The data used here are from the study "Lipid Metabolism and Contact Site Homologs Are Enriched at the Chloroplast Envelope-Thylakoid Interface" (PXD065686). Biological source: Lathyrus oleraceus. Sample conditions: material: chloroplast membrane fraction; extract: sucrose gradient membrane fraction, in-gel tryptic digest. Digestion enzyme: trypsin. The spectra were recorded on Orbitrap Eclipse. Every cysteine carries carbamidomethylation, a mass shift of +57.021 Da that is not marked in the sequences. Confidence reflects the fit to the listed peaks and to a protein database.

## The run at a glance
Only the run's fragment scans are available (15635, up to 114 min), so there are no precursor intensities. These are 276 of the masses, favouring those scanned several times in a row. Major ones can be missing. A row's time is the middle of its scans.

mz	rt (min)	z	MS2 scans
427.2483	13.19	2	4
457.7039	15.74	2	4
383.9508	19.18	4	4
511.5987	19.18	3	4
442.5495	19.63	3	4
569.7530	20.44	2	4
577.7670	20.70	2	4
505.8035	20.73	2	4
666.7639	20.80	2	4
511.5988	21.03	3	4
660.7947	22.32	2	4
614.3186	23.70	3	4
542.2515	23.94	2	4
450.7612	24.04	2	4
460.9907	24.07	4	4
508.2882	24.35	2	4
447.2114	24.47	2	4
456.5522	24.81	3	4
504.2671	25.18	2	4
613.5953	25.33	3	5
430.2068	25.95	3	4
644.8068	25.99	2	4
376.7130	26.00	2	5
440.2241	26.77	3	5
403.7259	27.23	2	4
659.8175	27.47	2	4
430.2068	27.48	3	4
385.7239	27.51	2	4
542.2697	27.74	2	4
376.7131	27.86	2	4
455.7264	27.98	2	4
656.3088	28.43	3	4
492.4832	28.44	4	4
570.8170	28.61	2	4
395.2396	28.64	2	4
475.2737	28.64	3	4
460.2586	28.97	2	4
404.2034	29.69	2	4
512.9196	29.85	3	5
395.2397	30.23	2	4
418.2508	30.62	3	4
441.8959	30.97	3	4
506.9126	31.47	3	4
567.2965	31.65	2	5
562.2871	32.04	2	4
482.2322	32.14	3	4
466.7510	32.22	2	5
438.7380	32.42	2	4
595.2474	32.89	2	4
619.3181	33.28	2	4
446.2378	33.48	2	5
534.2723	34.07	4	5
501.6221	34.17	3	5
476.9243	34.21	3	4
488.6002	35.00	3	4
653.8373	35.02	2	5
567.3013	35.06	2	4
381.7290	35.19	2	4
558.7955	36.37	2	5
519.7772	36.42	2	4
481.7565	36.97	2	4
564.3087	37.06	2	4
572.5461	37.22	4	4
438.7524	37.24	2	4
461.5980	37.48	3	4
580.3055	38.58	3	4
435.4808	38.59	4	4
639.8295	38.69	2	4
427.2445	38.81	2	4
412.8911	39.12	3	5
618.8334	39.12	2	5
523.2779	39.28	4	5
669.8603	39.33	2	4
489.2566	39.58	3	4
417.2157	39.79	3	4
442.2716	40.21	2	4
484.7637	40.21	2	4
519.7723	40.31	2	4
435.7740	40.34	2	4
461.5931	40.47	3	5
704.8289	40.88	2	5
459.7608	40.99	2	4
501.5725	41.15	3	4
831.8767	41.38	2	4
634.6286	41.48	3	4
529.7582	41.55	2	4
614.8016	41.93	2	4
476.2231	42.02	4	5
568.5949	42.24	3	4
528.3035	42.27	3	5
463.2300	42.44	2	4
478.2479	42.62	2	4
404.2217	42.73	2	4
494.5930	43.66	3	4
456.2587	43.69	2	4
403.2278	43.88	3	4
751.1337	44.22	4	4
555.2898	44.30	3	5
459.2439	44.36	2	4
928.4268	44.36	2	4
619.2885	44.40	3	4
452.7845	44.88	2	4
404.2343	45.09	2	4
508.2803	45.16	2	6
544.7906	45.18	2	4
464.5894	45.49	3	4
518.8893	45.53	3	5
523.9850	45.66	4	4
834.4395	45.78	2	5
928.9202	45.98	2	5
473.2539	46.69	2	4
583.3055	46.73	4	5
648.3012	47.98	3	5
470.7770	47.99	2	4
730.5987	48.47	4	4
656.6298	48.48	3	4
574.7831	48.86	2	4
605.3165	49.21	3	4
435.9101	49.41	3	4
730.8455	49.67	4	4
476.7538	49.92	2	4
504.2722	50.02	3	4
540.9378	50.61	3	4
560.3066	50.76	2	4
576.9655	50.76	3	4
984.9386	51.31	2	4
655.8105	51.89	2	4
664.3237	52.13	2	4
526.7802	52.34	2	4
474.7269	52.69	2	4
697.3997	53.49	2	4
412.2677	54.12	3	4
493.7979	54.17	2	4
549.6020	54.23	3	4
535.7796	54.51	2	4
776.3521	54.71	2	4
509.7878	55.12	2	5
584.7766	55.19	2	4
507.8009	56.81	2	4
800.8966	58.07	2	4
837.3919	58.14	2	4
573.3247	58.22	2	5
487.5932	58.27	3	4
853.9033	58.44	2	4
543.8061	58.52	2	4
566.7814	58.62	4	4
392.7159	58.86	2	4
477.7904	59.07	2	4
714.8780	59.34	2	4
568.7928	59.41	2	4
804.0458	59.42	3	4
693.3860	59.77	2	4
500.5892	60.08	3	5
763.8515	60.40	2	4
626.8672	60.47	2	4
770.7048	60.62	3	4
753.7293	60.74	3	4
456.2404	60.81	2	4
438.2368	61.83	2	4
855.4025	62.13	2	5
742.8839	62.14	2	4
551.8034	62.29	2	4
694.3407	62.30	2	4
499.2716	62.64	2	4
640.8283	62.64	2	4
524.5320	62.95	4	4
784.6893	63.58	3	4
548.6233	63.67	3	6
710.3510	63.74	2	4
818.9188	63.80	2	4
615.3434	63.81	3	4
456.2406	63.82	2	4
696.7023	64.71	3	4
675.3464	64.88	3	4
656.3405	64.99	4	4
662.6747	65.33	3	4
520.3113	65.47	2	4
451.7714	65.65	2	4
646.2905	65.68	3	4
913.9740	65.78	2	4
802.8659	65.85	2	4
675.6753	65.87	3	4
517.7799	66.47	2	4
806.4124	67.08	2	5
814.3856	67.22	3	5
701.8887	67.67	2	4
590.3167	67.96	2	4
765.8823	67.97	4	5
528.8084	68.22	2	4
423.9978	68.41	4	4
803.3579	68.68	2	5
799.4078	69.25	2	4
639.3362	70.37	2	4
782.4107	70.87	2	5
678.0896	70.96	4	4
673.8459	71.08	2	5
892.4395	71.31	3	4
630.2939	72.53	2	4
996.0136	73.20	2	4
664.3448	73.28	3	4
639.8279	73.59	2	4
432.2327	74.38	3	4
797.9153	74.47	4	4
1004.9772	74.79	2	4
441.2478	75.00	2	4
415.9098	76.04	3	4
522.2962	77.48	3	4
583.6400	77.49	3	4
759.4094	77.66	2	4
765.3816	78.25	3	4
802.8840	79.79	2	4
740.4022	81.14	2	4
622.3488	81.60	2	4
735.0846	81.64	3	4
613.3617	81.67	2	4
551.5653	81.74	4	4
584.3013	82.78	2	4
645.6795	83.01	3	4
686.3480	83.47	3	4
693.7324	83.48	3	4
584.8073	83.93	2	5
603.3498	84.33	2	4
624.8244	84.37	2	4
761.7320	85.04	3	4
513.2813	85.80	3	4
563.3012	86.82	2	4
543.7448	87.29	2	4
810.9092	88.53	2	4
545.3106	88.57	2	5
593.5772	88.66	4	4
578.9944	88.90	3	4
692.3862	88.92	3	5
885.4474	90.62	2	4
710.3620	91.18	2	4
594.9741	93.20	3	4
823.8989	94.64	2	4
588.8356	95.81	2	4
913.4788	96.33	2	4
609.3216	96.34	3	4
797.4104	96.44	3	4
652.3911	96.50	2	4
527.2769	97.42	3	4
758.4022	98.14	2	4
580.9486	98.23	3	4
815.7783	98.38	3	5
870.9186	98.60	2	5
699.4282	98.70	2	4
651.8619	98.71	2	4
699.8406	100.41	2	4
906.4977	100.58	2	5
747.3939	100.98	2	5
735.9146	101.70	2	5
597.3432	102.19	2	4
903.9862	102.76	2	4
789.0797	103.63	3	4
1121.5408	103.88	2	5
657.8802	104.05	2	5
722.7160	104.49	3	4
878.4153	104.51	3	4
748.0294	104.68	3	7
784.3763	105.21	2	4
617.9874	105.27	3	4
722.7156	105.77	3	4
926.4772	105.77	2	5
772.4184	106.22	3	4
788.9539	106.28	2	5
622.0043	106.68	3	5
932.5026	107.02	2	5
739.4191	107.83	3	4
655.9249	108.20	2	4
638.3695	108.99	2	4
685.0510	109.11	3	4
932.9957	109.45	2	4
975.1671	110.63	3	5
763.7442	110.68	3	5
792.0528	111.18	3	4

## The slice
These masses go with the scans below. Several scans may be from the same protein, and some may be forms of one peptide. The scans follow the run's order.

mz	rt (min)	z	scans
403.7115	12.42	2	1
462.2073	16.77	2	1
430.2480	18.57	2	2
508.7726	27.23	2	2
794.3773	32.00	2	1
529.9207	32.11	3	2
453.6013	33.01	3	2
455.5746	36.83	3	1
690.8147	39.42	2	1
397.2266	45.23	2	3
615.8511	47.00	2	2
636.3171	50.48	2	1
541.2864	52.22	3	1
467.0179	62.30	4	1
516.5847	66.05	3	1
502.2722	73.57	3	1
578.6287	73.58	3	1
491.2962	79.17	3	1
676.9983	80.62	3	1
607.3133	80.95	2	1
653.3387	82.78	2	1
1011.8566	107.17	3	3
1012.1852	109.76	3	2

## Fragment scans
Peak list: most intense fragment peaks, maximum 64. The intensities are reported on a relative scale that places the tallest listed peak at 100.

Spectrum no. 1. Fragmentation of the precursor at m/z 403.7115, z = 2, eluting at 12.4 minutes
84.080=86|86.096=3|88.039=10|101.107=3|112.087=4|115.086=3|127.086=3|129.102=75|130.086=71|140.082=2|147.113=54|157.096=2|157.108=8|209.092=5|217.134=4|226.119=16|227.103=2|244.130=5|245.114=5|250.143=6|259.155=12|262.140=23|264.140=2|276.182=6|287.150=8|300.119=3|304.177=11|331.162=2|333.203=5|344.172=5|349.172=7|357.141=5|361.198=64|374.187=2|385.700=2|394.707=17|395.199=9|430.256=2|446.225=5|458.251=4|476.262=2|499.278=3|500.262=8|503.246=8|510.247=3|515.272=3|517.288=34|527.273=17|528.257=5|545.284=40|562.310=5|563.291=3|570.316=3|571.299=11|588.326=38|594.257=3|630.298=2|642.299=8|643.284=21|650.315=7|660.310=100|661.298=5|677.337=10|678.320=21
Candidates: {"RFGPSDK": "99%"}
From: Outer envelope pore protein 37, chloroplastic (OEP37, Q4LDF9)
What each peak is:
b6	660.310
immonium K-NH3	84.080
y1-H2O	129.102
y1-NH3	130.086
b3	361.198
y1	147.113
b5	545.284
a5	517.288
y2	262.140
b6-NH3	643.284
precursor-H2O^2+	394.707
b5-H2O	527.273
b2	304.177
immonium D	88.039
precursor-NH3^2+	395.199
y5	503.246
b6-H2O	642.299
b2-NH3	287.150
y3	349.172
y6	650.315
a2	276.182
b3-NH3	344.172
y4	446.225
int(GPSD)	357.141
a3	333.203
y2-NH3	245.114
b5-NH3	528.257
y2-H2O	244.130
b4	458.251
immonium R-NH3	112.087
int(PSD)	300.119
immonium K	101.107
b5-H2O^2+	264.140
a4	430.256
y3-H2O	331.162

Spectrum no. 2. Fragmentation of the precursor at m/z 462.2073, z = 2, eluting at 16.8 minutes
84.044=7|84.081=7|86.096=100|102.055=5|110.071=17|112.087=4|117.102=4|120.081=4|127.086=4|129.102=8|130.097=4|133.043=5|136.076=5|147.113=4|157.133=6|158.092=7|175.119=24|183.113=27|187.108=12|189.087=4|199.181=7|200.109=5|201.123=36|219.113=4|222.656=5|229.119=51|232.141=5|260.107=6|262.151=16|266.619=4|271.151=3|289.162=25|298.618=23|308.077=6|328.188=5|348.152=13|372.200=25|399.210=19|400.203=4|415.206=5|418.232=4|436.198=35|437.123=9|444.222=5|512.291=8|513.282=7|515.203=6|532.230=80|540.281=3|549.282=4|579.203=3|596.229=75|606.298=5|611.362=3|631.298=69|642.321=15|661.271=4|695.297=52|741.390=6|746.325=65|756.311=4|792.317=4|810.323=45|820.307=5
Candidates: {"LDVCM[Oxidation]GGR": "99%"}
From: Ftsh-like protease (ftsh11, Q6A167)
What each peak is:
immonium L/I	86.096
y5-CH4SO	532.230
y5	596.229
y6-CH4SO	631.298
y7-CH4SO	746.325
y6	695.297
b2	229.119
y7	810.323
a2	201.123
y4	436.198
y4-CH4SO	372.200
y3	289.162
y1	175.119
y5^2+	298.618
y6^2+	348.152
y1-NH3	158.092
int(VC)	260.107
immonium C(cam)	133.043
y2	232.141
b3	328.188
y5-CH4SO^2+	266.619
immonium R-NH3	112.087
y7-H2O	792.317
y5-NH3	579.203
y3-H2O	271.151

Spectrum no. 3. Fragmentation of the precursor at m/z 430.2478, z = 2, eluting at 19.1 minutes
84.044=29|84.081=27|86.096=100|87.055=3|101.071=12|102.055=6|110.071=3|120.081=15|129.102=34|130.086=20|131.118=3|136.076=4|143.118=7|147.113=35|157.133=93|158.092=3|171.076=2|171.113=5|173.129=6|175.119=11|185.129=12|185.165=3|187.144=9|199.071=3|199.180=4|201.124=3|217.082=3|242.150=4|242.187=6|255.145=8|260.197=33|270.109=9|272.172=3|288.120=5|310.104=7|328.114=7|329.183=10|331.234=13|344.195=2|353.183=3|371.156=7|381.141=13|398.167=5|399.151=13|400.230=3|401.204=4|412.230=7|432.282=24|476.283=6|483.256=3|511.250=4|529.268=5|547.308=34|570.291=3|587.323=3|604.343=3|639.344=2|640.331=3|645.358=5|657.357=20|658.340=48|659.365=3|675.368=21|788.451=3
Candidates: {"ALQN[Deamidated]TALK": "99%"}
From: Fructose-bisphosphate aldolase 2, chloroplastic (Q01517)
What each peak is:
immonium L/I	86.096
a2	157.133
y6-NH3	658.340
y1	147.113
y1-H2O	129.102
y5	547.308
y2	260.197
immonium Q-NH3	84.044
immonium K-NH3	84.081
y4	432.282
y6	675.368
y6-H2O	657.357
y1-NH3	130.086
y3	331.234
b2	185.129
immonium Q	101.071
y6-H2O^2+	329.183
int(N[Deamidated]TA-H2O)	270.109
y2-H2O	242.187
int(N[Deamidated]TA)	288.120
int(LQ)	242.150
b5-H2O	511.250
int(N[Deamidated]TAL)	401.204
int(N[Deamidated]T)	217.082
int(N[Deamidated]T-H2O)	199.071
y7	788.451

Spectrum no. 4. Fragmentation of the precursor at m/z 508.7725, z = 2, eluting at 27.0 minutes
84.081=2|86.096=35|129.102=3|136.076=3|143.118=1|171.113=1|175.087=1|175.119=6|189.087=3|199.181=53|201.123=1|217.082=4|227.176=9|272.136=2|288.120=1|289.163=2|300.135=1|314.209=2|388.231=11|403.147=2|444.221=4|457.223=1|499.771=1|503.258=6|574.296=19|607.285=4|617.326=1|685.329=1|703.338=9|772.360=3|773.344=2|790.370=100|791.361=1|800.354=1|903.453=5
Candidates: {"LISEADVNR": "99%"}
From: Ftsh-like protease (ftsh11, Q6A167)
What each peak is:
y7	790.370
a2	199.181
immonium L/I	86.096
y5	574.296
y3	388.231
b2	227.176
y6	703.338
y1	175.119
y4	503.258
y8	903.453
int(SE)	217.082
int(SE-CO)	189.087
y7-H2O	772.360
y2-NH3	272.136
y7-NH3	773.344
int(SEAD)	403.147
y2	289.163
b3	314.209
precursor-H2O^2+	499.771
int(SEA)	288.120
int(IS)	201.123
y6-H2O	685.329

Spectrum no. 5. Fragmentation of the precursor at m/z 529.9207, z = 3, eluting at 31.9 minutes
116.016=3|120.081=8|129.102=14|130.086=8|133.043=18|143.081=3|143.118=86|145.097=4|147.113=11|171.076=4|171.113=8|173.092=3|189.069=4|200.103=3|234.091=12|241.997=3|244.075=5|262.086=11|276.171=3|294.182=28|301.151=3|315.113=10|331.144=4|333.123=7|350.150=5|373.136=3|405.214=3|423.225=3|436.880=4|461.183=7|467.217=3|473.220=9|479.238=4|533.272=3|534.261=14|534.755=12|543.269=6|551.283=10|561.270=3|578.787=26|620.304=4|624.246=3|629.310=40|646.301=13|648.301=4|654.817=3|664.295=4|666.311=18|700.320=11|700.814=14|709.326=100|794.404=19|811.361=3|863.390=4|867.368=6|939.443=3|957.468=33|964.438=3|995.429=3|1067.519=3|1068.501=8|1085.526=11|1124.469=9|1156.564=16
Candidates: {"GLCTAQYKDQEFK": "99%"}
From: Outer envelope pore protein 37, chloroplastic (OEP37, Q4LDF9)
What each peak is:
y11^2+	709.326
a2	143.118
y10^2+	629.310
y7	957.468
y2	294.182
y9^2+	578.787
y6	794.404
immonium C(cam)	133.043
y5	666.311
y9	1156.564
y11-NH3^2+	700.814
y4-NH3	534.261
y1-H2O	129.102
int(CT-CO)	234.091
y8-NH3^2+	534.755
int(CT)	262.086
y8	1085.526
y11-H2O^2+	700.320
y1	147.113
int(CTA-H2O)	315.113
y4	551.283
y11^3+	473.220
b2	171.113
y8-NH3	1068.501
y1-NH3	130.086
immonium F	120.081
int(CTAQ)	461.183
int(CTA)	333.123
y8^2+	543.269
int(CT-H2O)	244.075
y7^2+	479.238
y10-H2O^2+	620.304
int(TA-CO)	145.097
b3	331.144
y5-H2O	648.301
int(AQ)	200.103
y2-H2O	276.171
int(DQE)	373.136
y3	423.225
y4-H2O	533.272
int(TAQ)	301.151
y3-H2O	405.214
y8-H2O	1067.519
int(TA)	173.092

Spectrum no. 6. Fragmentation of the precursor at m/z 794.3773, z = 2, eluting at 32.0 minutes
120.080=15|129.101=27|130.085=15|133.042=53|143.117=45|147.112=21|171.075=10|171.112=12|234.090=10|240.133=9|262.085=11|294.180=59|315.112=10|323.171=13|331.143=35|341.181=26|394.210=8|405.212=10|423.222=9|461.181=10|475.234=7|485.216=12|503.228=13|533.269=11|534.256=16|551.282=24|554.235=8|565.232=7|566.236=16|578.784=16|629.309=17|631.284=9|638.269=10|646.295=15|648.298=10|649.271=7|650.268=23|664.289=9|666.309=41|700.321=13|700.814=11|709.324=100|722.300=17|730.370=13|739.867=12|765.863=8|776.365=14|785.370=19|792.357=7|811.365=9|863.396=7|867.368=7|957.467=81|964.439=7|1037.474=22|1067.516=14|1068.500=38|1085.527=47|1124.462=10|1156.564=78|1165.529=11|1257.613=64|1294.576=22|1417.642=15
The same neutral mass as scan 5, at another charge and at about the same time. Recurring here: scan 5's y4, y5, y7, y8, y9, y9^2+, y10^2+ and y11^2+.
Candidates: {"GLCTAQYKDQEFK": "99%"}
From: Outer envelope pore protein 37, chloroplastic (OEP37, Q4LDF9)
What each peak is:
y11^2+	709.324
y7	957.467
y9	1156.564
y10	1257.613
y2	294.180
immonium C(cam)	133.042
y8	1085.527
a2	143.117
y5	666.309
y8-NH3	1068.500
b3	331.143
y1-H2O	129.101
y4	551.282
b11	1294.576
b9	1037.474
y1	147.112
precursor-H2O^2+	785.370
y10^2+	629.309
y9^2+	578.784
y4-NH3	534.256
y1-NH3	130.085
y11	1417.642
immonium F	120.080
y8-H2O	1067.516
y11-H2O^2+	700.321
b5	503.228
b5-H2O	485.216
b2	171.112
int(CT)	262.085
y4-H2O	533.269
y11-NH3^2+	700.814
b10	1165.529
y3-H2O	405.212
int(CTAQ)	461.181
int(CT-CO)	234.090
y5-H2O	648.298
y3	423.222
b6	631.284
y12^2+	765.863
a5	475.234

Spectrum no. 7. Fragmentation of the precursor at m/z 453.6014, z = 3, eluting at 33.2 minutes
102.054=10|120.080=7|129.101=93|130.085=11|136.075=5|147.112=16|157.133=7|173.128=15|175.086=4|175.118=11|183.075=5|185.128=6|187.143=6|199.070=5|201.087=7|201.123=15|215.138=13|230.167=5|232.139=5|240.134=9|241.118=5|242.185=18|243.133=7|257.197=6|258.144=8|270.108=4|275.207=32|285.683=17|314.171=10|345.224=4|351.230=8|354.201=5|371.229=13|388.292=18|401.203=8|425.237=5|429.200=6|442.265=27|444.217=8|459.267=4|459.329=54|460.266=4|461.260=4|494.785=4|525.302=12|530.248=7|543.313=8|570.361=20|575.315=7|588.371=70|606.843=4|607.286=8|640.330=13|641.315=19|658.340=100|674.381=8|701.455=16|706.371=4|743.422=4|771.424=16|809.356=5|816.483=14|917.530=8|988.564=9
Candidates: {"KELATDIEALKK": "99%"}
From: Cyanobacterial aminoacyl-tRNA synthetase CAAD domain-containing protein (KIW84_030197, A0A9D4XMP0)
What each peak is:
b6	658.340
y1-H2O	129.101
y5	588.371
y4	459.329
y2	275.207
b4	442.265
y5-H2O	570.361
b6-NH3	641.315
int(LK)	242.185
y3	388.292
y5-H2O^2+	285.683
y6	701.455
y1	147.112
b7	771.424
y7	816.483
b6-H2O	640.330
b3	371.229
int(EL-CO)	215.138
b5-H2O	525.302
y1-NH3	130.085
immonium E	102.054
int(ELA)	314.171
y9	988.564
b2-H2O	240.134
b2	258.144
y6^2+	351.230
y8	917.530
b5	543.313
int(LATD)	401.203
int(EA)	201.087
int(EL)	243.133
int(LA-CO)	157.133
y2-H2O	257.197
int(LA)	185.128
int(DIEA)	429.200
b4-NH3	425.237
b3-NH3	354.201
b2-NH3	241.118
int(EA-H2O)	183.075
y4^2+	230.167
y8^2+	459.267
y9^2+	494.785
b11^2+	606.843

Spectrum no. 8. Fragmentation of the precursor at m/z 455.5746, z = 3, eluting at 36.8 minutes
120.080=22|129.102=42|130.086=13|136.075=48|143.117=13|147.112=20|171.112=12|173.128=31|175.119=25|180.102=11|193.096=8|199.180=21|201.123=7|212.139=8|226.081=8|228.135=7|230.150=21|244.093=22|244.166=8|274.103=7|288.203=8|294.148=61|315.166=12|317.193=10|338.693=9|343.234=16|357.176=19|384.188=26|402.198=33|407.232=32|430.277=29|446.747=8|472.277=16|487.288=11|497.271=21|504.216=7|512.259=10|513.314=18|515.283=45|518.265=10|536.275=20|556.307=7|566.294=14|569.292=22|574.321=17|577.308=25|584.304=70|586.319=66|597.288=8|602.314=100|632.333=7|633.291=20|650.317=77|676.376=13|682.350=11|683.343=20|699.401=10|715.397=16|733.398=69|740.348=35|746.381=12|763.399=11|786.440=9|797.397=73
Candidates: {"KGESLSINEIM[Oxidation]K": "99%"}
From: Gag-Pol polyprotein/retrotransposon (KIW84_056252, A0A9D4X0Q8)
What each peak is:
b6	602.314
y5	650.317
b6-H2O	584.304
y5-CH4SO	586.319
y2	294.148
b5	515.283
y1-H2O	129.102
b4	402.198
y3	407.232
int(SL-CO)	173.128
b4-H2O	384.188
int(NE)	244.093
b5-H2O	497.271
y2-CH4SO	230.150
y4	536.275
y5-NH3	633.291
y1	147.112
int(INE)	357.176
a6	574.321
y3-CH4SO	343.234
y4-CH4SO	472.277
b7	715.397
y1-NH3	130.086
b3	315.166
y6-NH3	746.381
a5	487.288
y6	763.399
y6-CH4SO	699.401
y4-H2O	518.265
y7-CH4SO	786.440
int(NE-H2O)	226.081
int(SL)	201.123
int(IN)	228.135
int(GES)	274.103

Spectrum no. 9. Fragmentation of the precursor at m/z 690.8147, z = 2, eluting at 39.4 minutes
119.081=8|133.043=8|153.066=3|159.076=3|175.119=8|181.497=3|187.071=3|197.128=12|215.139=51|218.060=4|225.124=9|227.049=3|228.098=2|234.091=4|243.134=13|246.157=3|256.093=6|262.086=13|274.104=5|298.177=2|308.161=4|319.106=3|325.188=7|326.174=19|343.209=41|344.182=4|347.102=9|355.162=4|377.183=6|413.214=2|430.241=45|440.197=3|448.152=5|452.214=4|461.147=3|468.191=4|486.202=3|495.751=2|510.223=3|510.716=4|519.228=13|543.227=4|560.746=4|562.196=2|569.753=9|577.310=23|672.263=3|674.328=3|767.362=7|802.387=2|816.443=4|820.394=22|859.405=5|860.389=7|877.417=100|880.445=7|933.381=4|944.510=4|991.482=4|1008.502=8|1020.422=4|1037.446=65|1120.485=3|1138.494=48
Candidates: {"ELTCGENFSPAR": "99%"}
From: Stress-response A/B barrel domain-containing protein (KIW84_040625, A0A9D4X7K7)
What each peak is:
y8	877.417
y9	1037.446
a2	215.139
y10	1138.494
y4	430.241
y3	343.209
y5	577.310
y7	820.394
b3-H2O	326.174
int(TC)	262.086
b2	243.134
y9^2+	519.228
y10^2+	569.753
int(CGE)	347.102
b2-H2O	225.124
y1	175.119
immonium C(cam)	133.043
y8-NH3	860.389
y8-H2O	859.405
int(TCGE)	448.152
y10-H2O^2+	560.746
b8-H2O	933.381
b5-H2O	543.227
y9-NH3^2+	510.716
int(CG)	218.060
int(TC-CO)	234.091
b3	344.182
y9-H2O^2+	510.223
y2	246.157
b6-H2O	672.263
y6-NH3	674.328
int(CGEN)	461.147
int(TCG)	319.106
b4-H2O	486.202
y10-H2O	1120.485
y7-H2O	802.387
y4-NH3	413.214
Probably mixed in: DASVQIEM[Oxidation]ASSVK (2+), giving b2 187.071, b3 274.104, y7 767.362, y8 880.445, y9 1008.502

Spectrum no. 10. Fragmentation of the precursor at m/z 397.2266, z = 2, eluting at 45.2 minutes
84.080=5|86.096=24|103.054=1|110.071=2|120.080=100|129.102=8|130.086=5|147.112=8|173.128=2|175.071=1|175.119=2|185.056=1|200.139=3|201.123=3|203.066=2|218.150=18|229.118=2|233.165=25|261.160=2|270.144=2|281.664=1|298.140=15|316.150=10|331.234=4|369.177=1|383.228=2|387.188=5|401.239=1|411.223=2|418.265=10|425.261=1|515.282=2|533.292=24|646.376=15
Candidates: {"FLDSLAK": "99%"}
From: Outer envelope pore protein 37, chloroplastic (OEP37, Q4LDF9)
What each peak is:
immonium F	120.080
a2	233.165
y5	533.292
immonium L/I	86.096
y2	218.150
int(LDS-H2O)	298.140
y6	646.376
y4	418.265
int(LDS)	316.150
y1	147.112
y1-H2O	129.102
immonium K-NH3	84.080
y1-NH3	130.086
int(DSLA)	387.188
y3	331.234
y2-NH3	201.123
y2-H2O	200.139
int(DS)	203.066
int(LD)	229.118
b2	261.160
y5-H2O	515.282
y4-NH3	401.239
int(DS-H2O)	185.056
int(DS-CO)	175.071

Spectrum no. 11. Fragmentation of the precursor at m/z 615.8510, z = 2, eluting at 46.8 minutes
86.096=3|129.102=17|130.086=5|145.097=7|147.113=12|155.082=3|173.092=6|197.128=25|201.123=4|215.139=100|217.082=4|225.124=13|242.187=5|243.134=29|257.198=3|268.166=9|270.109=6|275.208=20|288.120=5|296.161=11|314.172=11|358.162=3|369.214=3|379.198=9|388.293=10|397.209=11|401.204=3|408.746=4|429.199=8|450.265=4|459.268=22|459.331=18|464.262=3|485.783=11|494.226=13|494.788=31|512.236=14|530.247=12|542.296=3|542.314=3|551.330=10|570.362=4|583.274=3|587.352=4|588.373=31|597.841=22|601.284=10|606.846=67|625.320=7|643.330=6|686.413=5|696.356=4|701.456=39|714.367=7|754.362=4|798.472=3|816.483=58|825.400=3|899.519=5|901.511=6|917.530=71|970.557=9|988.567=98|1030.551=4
Against scan 7, the neutral mass is about 128.09 Da lighter. Recurring here: that scan's y4, y5, y6, y7, y8, y8^2+, y9 and y9^2+. Moved by the same mass: that scan's b3 to 243.134 (b2 here), b4 to 314.172 (b3 here), b6 to 530.247 (b5 here), b7 to 643.330 (b6 here).
Candidates: {"ELATDIEALKK": "99%"}
From: Cyanobacterial aminoacyl-tRNA synthetase CAAD domain-containing protein (KIW84_030197, A0A9D4XMP0)
What each peak is:
a2	215.139
y9	988.567
y8	917.530
precursor-H2O^2+	606.846
y7	816.483
y6	701.456
y9^2+	494.788
y5	588.373
b2	243.134
y8^2+	459.268
y2	275.208
y4	459.331
y1-H2O	129.102
b5-H2O	512.236
b2-H2O	225.124
b5	530.247
y1	147.113
b4-H2O	397.209
b3	314.172
b3-H2O	296.161
y9-H2O^2+	485.783
y10^2+	551.330
y3	388.293
y9-H2O	970.557
int(DIEA)	429.199
int(AT-CO)	145.097
b6-H2O	625.320
b6	643.330
int(ATD-H2O)	270.109
int(AT)	173.092
y1-NH3	130.086
int(LK)	242.187
int(ATD)	288.120
y8-H2O	899.519
y7^2+	408.746
y8-H2O^2+	450.265
b7-H2O	754.362
y5-H2O	570.362
int(TD)	217.082
int(DIE)	358.162
y2-H2O	257.198
int(AT-H2O)	155.082
y7-H2O	798.472
int(LATD)	401.204
immonium L/I	86.096
b8-H2O	825.400

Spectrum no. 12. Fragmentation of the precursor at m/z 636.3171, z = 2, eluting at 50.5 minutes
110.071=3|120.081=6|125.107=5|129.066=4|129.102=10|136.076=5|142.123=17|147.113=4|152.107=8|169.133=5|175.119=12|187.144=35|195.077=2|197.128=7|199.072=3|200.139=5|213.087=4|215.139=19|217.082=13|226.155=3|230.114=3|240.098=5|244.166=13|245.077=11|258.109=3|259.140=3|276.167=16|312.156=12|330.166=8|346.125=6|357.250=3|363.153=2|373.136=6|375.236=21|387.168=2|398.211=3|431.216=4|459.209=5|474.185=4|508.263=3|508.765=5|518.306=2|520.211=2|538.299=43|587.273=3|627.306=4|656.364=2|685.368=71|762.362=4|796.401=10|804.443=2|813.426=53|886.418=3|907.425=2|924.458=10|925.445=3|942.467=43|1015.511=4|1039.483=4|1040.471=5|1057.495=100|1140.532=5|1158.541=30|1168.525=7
Candidates: {"LTDEQFYVTR": "99%"}
From: Peptide-methionine (R)-S-oxide reductase (KIW84_044215, A0A9D4XFU9)
What each peak is:
y8	1057.495
y5	685.368
y6	813.426
y7	942.467
y4	538.299
a2	187.144
y9	1158.541
y3	375.236
b2	215.139
y2	276.167
int(TD)	217.082
b3-H2O	312.156
y1	175.119
int(DE)	245.077
y7-H2O	924.458
y6-NH3	796.401
b3	330.166
b2-H2O	197.128
immonium F	120.081
int(DEQ)	373.136
int(TDE)	346.125
immonium Y	136.076
b4	459.209
int(EQ-H2O)	240.098
y9-H2O	1140.532
y8-NH3	1040.471
int(TDEQ)	474.185
y8-H2O	1039.483
a4	431.216
y6-H2O^2+	398.211
int(EQ)	258.109
y2-NH3	259.140
b5	587.273
int(TD-H2O)	199.072
int(EQ-CO)	230.114
y7-NH3	925.445

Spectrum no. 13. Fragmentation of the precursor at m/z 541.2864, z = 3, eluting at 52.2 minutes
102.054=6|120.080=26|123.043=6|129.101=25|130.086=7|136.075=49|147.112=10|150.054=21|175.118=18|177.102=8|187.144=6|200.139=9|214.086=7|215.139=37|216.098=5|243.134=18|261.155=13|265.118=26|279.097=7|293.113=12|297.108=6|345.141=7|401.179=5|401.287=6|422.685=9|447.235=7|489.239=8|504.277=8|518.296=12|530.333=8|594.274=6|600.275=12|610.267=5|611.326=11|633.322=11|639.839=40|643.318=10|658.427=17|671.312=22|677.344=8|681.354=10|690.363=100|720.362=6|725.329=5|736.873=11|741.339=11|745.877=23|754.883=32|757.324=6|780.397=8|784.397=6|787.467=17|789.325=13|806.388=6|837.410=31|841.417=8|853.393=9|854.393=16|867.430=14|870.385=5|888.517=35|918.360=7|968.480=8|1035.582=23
Candidates: {"IETGGEFTEKEIIR": "99%"}
From: Uroporphyrin-III C-methyltransferase (KIW84_071672, A0A9D4VL64)
What each peak is:
y12^2+	690.363
y11^2+	639.839
a2	215.139
y7	888.517
y13^2+	754.883
immonium F	120.080
y8	1035.582
y13-H2O^2+	745.877
y1	175.118
b2	243.134
y6	787.467
y5	658.427
y8^2+	518.296
y10^2+	611.326
y12-H2O^2+	681.354
y4	530.333
int(ETGG)	345.141
y3	401.287
immonium E	102.054
int(TGG)	216.098

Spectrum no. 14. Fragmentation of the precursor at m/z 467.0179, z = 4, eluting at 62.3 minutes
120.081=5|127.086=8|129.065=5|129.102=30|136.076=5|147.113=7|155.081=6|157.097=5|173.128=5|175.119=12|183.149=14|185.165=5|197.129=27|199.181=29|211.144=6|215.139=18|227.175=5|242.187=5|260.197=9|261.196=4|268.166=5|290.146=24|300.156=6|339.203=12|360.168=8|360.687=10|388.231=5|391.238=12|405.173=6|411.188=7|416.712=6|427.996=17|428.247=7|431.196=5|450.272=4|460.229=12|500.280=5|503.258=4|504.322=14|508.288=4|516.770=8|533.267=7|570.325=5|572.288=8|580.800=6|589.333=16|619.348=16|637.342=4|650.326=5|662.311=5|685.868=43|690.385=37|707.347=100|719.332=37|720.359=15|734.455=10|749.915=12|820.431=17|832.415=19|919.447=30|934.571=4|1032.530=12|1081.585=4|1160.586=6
Candidates: {"VGPLKPLQISLGEKDDR": "99%"}
From: Uncharacterized protein (KIW84_070139, A0A9D4ZU21)
What each peak is:
y12^2+	685.868
y6	719.332
a2	129.102
y8	919.447
y2	290.146
y7	832.415
y15^4+	427.996
y16^3+	589.333
int(PL-CO)	183.149
y13^2+	749.915
y1	175.119
y9	1032.530
int(PLQ)	339.203
y8^2+	460.229
int(GP-CO)	127.086
y10-NH3^2+	572.288
y9^2+	516.770
y6^2+	360.168
y15^4+ isotope	428.247
y4	533.267
y10^2+	580.800
int(PL)	211.144
y7^2+	416.712
y3	405.173
y10	1160.586
int(GP)	155.081
int(LGE)	300.156
int(GPL)	268.166
y13^3+	500.280
y15^3+	570.325
y5	662.311
b2	157.097
int(LK)	242.187
y11^2+	637.342
Probably mixed in: EIADIMLK (2+), giving y1 147.113, y2 260.197, y3 391.238, y4 504.322, y5 619.348, y6 690.385

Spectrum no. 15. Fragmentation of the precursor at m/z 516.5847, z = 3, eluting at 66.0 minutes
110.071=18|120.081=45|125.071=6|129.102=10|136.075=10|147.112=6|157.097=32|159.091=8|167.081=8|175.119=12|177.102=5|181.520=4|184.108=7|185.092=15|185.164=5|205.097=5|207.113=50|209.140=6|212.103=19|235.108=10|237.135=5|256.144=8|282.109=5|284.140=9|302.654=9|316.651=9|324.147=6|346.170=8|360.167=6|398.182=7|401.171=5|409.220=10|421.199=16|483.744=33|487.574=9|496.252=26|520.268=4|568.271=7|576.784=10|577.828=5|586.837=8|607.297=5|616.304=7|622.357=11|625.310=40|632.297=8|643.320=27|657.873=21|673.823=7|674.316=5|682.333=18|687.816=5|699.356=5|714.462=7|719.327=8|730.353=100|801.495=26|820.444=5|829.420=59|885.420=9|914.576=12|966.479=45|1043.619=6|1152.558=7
Candidates: {"SPNPWHVSFSYAR": "99%"}
From: Fructose-bisphosphate aldolase 2, chloroplastic (Q01517)
What each peak is:
y6	730.353
y7	829.420
y8	966.479
immonium F	120.081
y10^2+	625.310
y8^2+	483.744
a2	157.097
y5	643.320
y4	496.252
int(PN)	212.103
y11^2+	682.333
immonium H	110.071
int(PWH)	421.199
b2	185.092
y1	175.119
immonium Y	136.075
y9^2+	576.784
y3	409.220
y12^3+	487.574
int(PW)	284.140
b2-H2O	167.081
b6	719.327
immonium W	159.091
int(PNPWH)	632.297
int(PW-CO)	256.144
y11-NH3^2+	673.823
int(PN-CO)	184.108
y10-H2O^2+	616.304
int(NPW)	398.182
y9-NH3^2+	568.271
y9	1152.558
int(HV-CO)	209.140
int(WH)	324.147
b6^2+	360.167
int(HV)	237.135
b3-NH3	282.109
int(PWHVS)	607.297
int(PWHV)	520.268
Probably mixed in: SFAAEEISAQVLRK (3+), giving y1 147.112, b2 235.108, y6 714.462, y7 801.495, y8 914.576, y9 1043.619

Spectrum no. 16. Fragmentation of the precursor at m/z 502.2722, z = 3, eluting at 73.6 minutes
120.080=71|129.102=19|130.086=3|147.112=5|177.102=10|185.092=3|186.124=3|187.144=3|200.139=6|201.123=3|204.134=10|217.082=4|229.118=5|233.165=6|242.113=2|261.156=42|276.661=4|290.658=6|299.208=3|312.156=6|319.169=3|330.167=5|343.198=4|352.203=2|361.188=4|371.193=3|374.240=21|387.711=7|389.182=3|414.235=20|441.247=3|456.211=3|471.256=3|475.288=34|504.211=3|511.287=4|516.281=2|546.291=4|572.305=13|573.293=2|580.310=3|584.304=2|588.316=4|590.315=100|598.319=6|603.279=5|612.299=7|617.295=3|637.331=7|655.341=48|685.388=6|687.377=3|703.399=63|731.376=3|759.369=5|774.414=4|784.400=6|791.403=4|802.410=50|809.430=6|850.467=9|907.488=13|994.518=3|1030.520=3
Candidates: {"AKVDPSGFLDTLGGK": "99%"}
From: Uncharacterized protein (KIW84_070139, A0A9D4ZU21)
What each peak is:
y6	590.315
immonium F	120.080
y7	703.399
b8	802.410
b7	655.341
y3	261.156
y5	475.288
y4	374.240
b4	414.235
y1-H2O	129.102
y9	907.488
y6-H2O	572.305
y2	204.134
y8	850.467
b7-H2O	637.331
b2	200.139
y7-H2O	685.388
b6-H2O^2+	290.658
b6	598.319
b8-H2O	784.400
int(VDP)	312.156
y1	147.112
int(LD)	229.118
int(LDT)	330.167
y7-H2O^2+	343.198
b5	511.287
y11^2+	546.291
int(DT)	217.082
a8	774.414
y10	994.518
int(PSGF)	389.182
int(LD-CO)	201.123
int(PSGFLD)	617.295
b10	1030.520
y1-NH3	130.086
b7-H2O^2+	319.169
y2-H2O	186.124
b6-H2O	580.310
int(PS)	185.092
b3	299.208
y6-NH3	573.293
y7^2+	352.203
int(PSG)	242.113

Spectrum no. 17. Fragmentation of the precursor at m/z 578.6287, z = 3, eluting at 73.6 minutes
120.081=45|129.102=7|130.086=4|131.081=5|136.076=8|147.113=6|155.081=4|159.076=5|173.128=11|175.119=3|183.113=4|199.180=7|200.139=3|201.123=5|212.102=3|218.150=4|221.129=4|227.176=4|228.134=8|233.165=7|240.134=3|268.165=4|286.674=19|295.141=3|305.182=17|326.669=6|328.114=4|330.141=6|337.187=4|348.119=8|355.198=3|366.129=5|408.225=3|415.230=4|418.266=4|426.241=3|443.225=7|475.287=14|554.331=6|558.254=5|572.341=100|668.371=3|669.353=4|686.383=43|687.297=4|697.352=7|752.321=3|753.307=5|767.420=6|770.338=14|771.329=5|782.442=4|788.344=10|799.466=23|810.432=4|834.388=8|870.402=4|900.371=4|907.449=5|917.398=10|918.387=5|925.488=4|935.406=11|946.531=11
Candidates: {"ASGNIDETFLNPGISAK": "99%"}
From: Ftsh-like protease (ftsh11, Q6A167)
What each peak is:
y6	572.341
immonium F	120.081
y7	686.383
y8	799.466
y6^2+	286.674
y3	305.182
y5	475.287
b8-H2O	770.338
b9	935.406
y9	946.531
b8	788.344
b9-H2O	917.398
int(NI)	228.134
y1-H2O	129.102
b5	443.225
y1	147.113
b4	330.141
y6-H2O	554.331
a2	131.081
y2-NH3	201.123
b9-NH3	918.387
b2	159.076
b6	558.254
y1-NH3	130.086
y4	418.266
y7-NH3	669.353
b7	687.297
y2	218.150
int(PGI)	268.165
a5	415.230
int(PG)	155.081
y8-NH3	782.442
int(PGIS)	355.198
y7-H2O	668.371
int(NP)	212.102
y2-H2O	200.139

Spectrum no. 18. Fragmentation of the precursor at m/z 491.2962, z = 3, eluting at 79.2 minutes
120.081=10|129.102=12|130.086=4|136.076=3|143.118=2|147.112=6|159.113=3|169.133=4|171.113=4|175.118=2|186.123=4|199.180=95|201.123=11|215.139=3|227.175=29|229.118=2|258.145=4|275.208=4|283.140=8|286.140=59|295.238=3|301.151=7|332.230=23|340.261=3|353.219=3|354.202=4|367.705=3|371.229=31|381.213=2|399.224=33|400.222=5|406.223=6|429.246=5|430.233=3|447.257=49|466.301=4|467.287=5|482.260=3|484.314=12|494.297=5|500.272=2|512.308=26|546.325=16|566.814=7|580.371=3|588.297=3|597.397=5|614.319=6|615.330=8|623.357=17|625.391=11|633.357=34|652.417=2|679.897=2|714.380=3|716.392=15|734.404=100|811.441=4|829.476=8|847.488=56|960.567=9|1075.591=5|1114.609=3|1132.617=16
Candidates: no confident match

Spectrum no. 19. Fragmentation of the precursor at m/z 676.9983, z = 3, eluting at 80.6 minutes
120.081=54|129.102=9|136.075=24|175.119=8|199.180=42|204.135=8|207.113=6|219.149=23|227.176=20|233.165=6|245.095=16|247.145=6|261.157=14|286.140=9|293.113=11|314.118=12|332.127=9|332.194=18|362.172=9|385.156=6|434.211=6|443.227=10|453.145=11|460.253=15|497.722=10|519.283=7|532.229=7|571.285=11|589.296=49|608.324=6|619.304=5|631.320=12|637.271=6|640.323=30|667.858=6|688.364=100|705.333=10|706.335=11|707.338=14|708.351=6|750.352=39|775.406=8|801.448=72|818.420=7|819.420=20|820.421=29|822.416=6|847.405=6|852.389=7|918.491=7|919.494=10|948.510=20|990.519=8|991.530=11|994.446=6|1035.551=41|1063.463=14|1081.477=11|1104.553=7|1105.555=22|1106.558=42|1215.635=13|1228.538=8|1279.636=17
Candidates: {"LLYECAPM[Oxidation]SFIVEQAGGK": "99%"}
From: Fructose-1,6-bisphosphatase, chloroplastic (FBP, P46275)
What each peak is:
y7	688.364
y8	801.448
immonium F	120.081
y6	589.296
a2	199.180
y10	1035.551
b6	750.352
y12^2+	640.323
immonium Y	136.075
y9	948.510
b2	227.176
y4	332.194
y12	1279.636
int(PM[Oxidation])	245.095
y5	460.253
b9-H2O	1063.463
y3	261.157
y12-CH4SO	1215.635
int(PM[Oxidation]S-H2O)	314.118
y12-H2O^2+	631.320
int(YEC)	453.145
int(YE)	293.113
b9	1081.477
y6-H2O	571.285
y5-NH3	443.227
int(PM[Oxidation]S)	332.127
y1-H2O	129.102
y2	204.135
b10	1228.538
b4	519.283
b8	994.446
b7	847.405
y12-CH4SO^2+	608.324

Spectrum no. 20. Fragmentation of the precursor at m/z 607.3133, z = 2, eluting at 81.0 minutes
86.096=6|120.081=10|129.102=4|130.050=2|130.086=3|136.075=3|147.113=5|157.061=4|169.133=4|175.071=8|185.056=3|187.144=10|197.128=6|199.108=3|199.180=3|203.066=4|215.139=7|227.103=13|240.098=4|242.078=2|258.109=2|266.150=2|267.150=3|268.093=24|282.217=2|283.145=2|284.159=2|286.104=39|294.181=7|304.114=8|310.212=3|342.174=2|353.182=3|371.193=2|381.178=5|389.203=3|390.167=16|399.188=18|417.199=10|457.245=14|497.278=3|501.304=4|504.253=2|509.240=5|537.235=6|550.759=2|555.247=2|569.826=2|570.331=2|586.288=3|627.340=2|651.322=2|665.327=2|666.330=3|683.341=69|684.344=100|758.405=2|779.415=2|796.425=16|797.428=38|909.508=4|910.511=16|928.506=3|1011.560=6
Candidates: unassigned

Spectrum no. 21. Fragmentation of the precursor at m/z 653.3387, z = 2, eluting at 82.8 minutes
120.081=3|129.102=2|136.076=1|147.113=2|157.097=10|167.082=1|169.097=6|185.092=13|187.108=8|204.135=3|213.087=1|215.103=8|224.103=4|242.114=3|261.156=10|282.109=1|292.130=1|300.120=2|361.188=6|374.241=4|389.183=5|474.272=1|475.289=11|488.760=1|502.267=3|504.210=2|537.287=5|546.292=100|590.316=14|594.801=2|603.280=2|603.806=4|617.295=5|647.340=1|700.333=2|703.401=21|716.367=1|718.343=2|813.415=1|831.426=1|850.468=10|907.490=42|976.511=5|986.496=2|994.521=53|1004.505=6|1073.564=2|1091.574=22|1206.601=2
Relative to scan 16, the neutral mass is about 199.13 Da lighter. Shared peaks include scan 16's y4, y5, y6, y7, y8, y9, y10 and y11^2+. Shifted by that mass: scan 16's b4 to 215.103 (b2 here), b8 to 603.280 (b6 here).
Candidates: {"VDPSGFLDTLGGK": "99%"}
From: Uncharacterized protein (KIW84_070139, A0A9D4ZU21)
What each peak is:
y11^2+	546.292
y10	994.521
y9	907.490
y11	1091.574
y7	703.401
y6	590.316
int(PS)	185.092
y5	475.289
y8	850.468
int(PS-CO)	157.097
y3	261.156
b2	215.103
a2	187.108
int(PSGFLD)	617.295
int(PSGF)	389.183
y11-H2O^2+	537.287
y10-H2O	976.511
y4	374.241
y12^2+	603.806
int(PSG-H2O)	224.103
int(PSG)	242.114
int(PSGFL)	502.267
immonium F	120.081
y2	204.135
b6	603.280
y1-H2O	129.102
y11-H2O	1073.564
y12	1206.601
y12-H2O^2+	594.801
int(DPS)	300.120
y1	147.113
y10-H2O^2+	488.760
b7	716.367
int(DP)	213.087
int(SGF)	292.130
int(PS-H2O)	167.082
int(DPS-H2O)	282.109

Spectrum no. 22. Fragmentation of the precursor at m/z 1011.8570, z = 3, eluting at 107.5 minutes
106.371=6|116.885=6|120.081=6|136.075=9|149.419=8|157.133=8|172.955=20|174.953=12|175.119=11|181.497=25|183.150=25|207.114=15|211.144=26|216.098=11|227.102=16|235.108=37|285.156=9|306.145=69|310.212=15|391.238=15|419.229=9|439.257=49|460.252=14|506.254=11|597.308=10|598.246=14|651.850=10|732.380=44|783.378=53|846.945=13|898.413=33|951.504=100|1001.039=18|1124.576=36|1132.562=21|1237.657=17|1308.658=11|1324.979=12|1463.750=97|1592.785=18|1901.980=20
Candidates: {"YAAISQDNGLVPIVEPEILLDGEHGIDR": "99%"}
From: Fructose-bisphosphate aldolase 2, chloroplastic (Q01517)
What each peak is:
y17^2+	951.504
y13	1463.750
b3	306.145
y7	783.378
int(PIVE)	439.257
y13^2+	732.380
b2	235.108
y10	1124.576
y8	898.413
int(PI)	211.144
int(PI-CO)	183.150
b11	1132.562
y17	1901.980
y14	1592.785
y18^2+	1001.039
y11	1237.657
int(EP)	227.102
int(LVP)	310.212
a2	207.114
y4	460.252
y1	175.119
int(SQ)	216.098
y5	597.308
int(NGL)	285.156
b4	419.229
immonium Y	136.075

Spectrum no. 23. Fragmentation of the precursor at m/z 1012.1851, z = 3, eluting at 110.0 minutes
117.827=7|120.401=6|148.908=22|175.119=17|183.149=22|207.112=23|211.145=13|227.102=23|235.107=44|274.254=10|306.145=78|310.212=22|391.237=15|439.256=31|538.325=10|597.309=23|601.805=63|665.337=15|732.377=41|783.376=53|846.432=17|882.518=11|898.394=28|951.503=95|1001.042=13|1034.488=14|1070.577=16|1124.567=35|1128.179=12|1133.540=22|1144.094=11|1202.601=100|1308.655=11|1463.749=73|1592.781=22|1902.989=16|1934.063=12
Against scan 22, the neutral mass is about 0.98 Da heavier. Recurring here: scan 22's y7, y8, y10, y13, y13^2+, y14, y17^2+ and y18^2+. Shifted by that mass: that scan's b11 to 1133.540.
Candidates: {"YAAISQDN[Deamidated]GLVPIVEPEILLDGEHGIDR": "80%", "YAAISQ[Deamidated]DNGLVPIVEPEILLDGEHGIDR": "10%"}
The fragments leave the site open.
From: Fructose-bisphosphate aldolase 2, chloroplastic (Q01517)
What each peak is (first sequence):
y17^2+	951.503
b3	306.145
y13	1463.749
y7	783.376
b2	235.107
y13^2+	732.377
y10	1124.567
int(PIVE)	439.256
y8	898.394
int(EP)	227.102
y5	597.309
a2	207.112
int(PI-CO)	183.149
y14	1592.781
int(LVP)	310.212
b11	1133.540
y1	175.119
y15^2+	846.432
b10	1034.488
int(PI)	211.145
y18^2+	1001.042
y24^2+	1308.655

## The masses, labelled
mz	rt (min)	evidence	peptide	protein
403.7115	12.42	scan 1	RFGPSDK	OEP37
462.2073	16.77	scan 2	LDVCM[Oxidation]GGR	ftsh11
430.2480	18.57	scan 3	ALQN[Deamidated]TALK	Fructose-bisphosphate aldolase 2, chloroplastic (Q01517)
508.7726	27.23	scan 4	LISEADVNR	ftsh11
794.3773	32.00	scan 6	GLCTAQYKDQEFK	OEP37
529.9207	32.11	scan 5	GLCTAQYKDQEFK	OEP37
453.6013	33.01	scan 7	KELATDIEALKK	Cyanobacterial aminoacyl-tRNA synthetase CAAD domain-containing protein (A0A9D4XMP0)
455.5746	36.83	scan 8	KGESLSINEIM[Oxidation]K	Gag-Pol polyprotein/retrotransposon (A0A9D4X0Q8)
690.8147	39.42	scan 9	ELTCGENFSPAR	Stress-response A/B barrel domain-containing protein (A0A9D4X7K7)
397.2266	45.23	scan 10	FLDSLAK	OEP37
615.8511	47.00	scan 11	ELATDIEALKK	Cyanobacterial aminoacyl-tRNA synthetase CAAD domain-containing protein (A0A9D4XMP0)
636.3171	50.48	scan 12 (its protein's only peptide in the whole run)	LTDEQFYVTR	Peptide-methionine (R)-S-oxide reductase (A0A9D4XFU9) (rests on one peptide)
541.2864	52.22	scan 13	IETGGEFTEKEIIR	Uroporphyrin-III C-methyltransferase (A0A9D4VL64)
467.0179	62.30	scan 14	VGPLKPLQISLGEKDDR	Uncharacterized protein (A0A9D4ZU21)
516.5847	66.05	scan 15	SPNPWHVSFSYAR	Fructose-bisphosphate aldolase 2, chloroplastic (Q01517)
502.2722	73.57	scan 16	AKVDPSGFLDTLGGK	Uncharacterized protein (A0A9D4ZU21)
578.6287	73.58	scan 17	ASGNIDETFLNPGISAK	ftsh11
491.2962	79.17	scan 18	not assigned	-
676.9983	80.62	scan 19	LLYECAPM[Oxidation]SFIVEQAGGK	FBP
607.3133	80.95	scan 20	not assigned	-
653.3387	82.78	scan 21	VDPSGFLDTLGGK	Uncharacterized protein (A0A9D4ZU21)
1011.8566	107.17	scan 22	YAAISQDNGLVPIVEPEILLDGEHGIDR	Fructose-bisphosphate aldolase 2, chloroplastic (Q01517)
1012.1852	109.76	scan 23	YAAISQDN[Deamidated]GLVPIVEPEILLDGEHGIDR (site uncertain)	Fructose-bisphosphate aldolase 2, chloroplastic (Q01517)

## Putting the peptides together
- Scans 1, 5, 6 and 10: 3 peptides of Outer envelope pore protein 37, chloroplastic (OEP37, Q4LDF9). These scans cover residues 60-66, 196-208 and 238-244 of its 329 residues.
- Scans 2, 4 and 17: 3 peptides of Ftsh-like protease (ftsh11, Q6A167). These scans cover residues 157-165, 241-257 and 650-657 of its 786 residues.
- Scans 3, 15, 22 and 23: 3 peptides of Fructose-bisphosphate aldolase 2, chloroplastic (Q01517). These scans cover residues 163-190 and 279-299 of its 349 residues.
- Scans 7 and 11: 2 peptides of Cyanobacterial aminoacyl-tRNA synthetase CAAD domain-containing protein (KIW84_030197, A0A9D4XMP0). These scans cover residues 191-202 of its 208 residues.
- Scans 14, 16 and 21: 3 peptides of Uncharacterized protein (KIW84_070139, A0A9D4ZU21). These scans cover residues 110-124 and 198-214 of its 253 residues.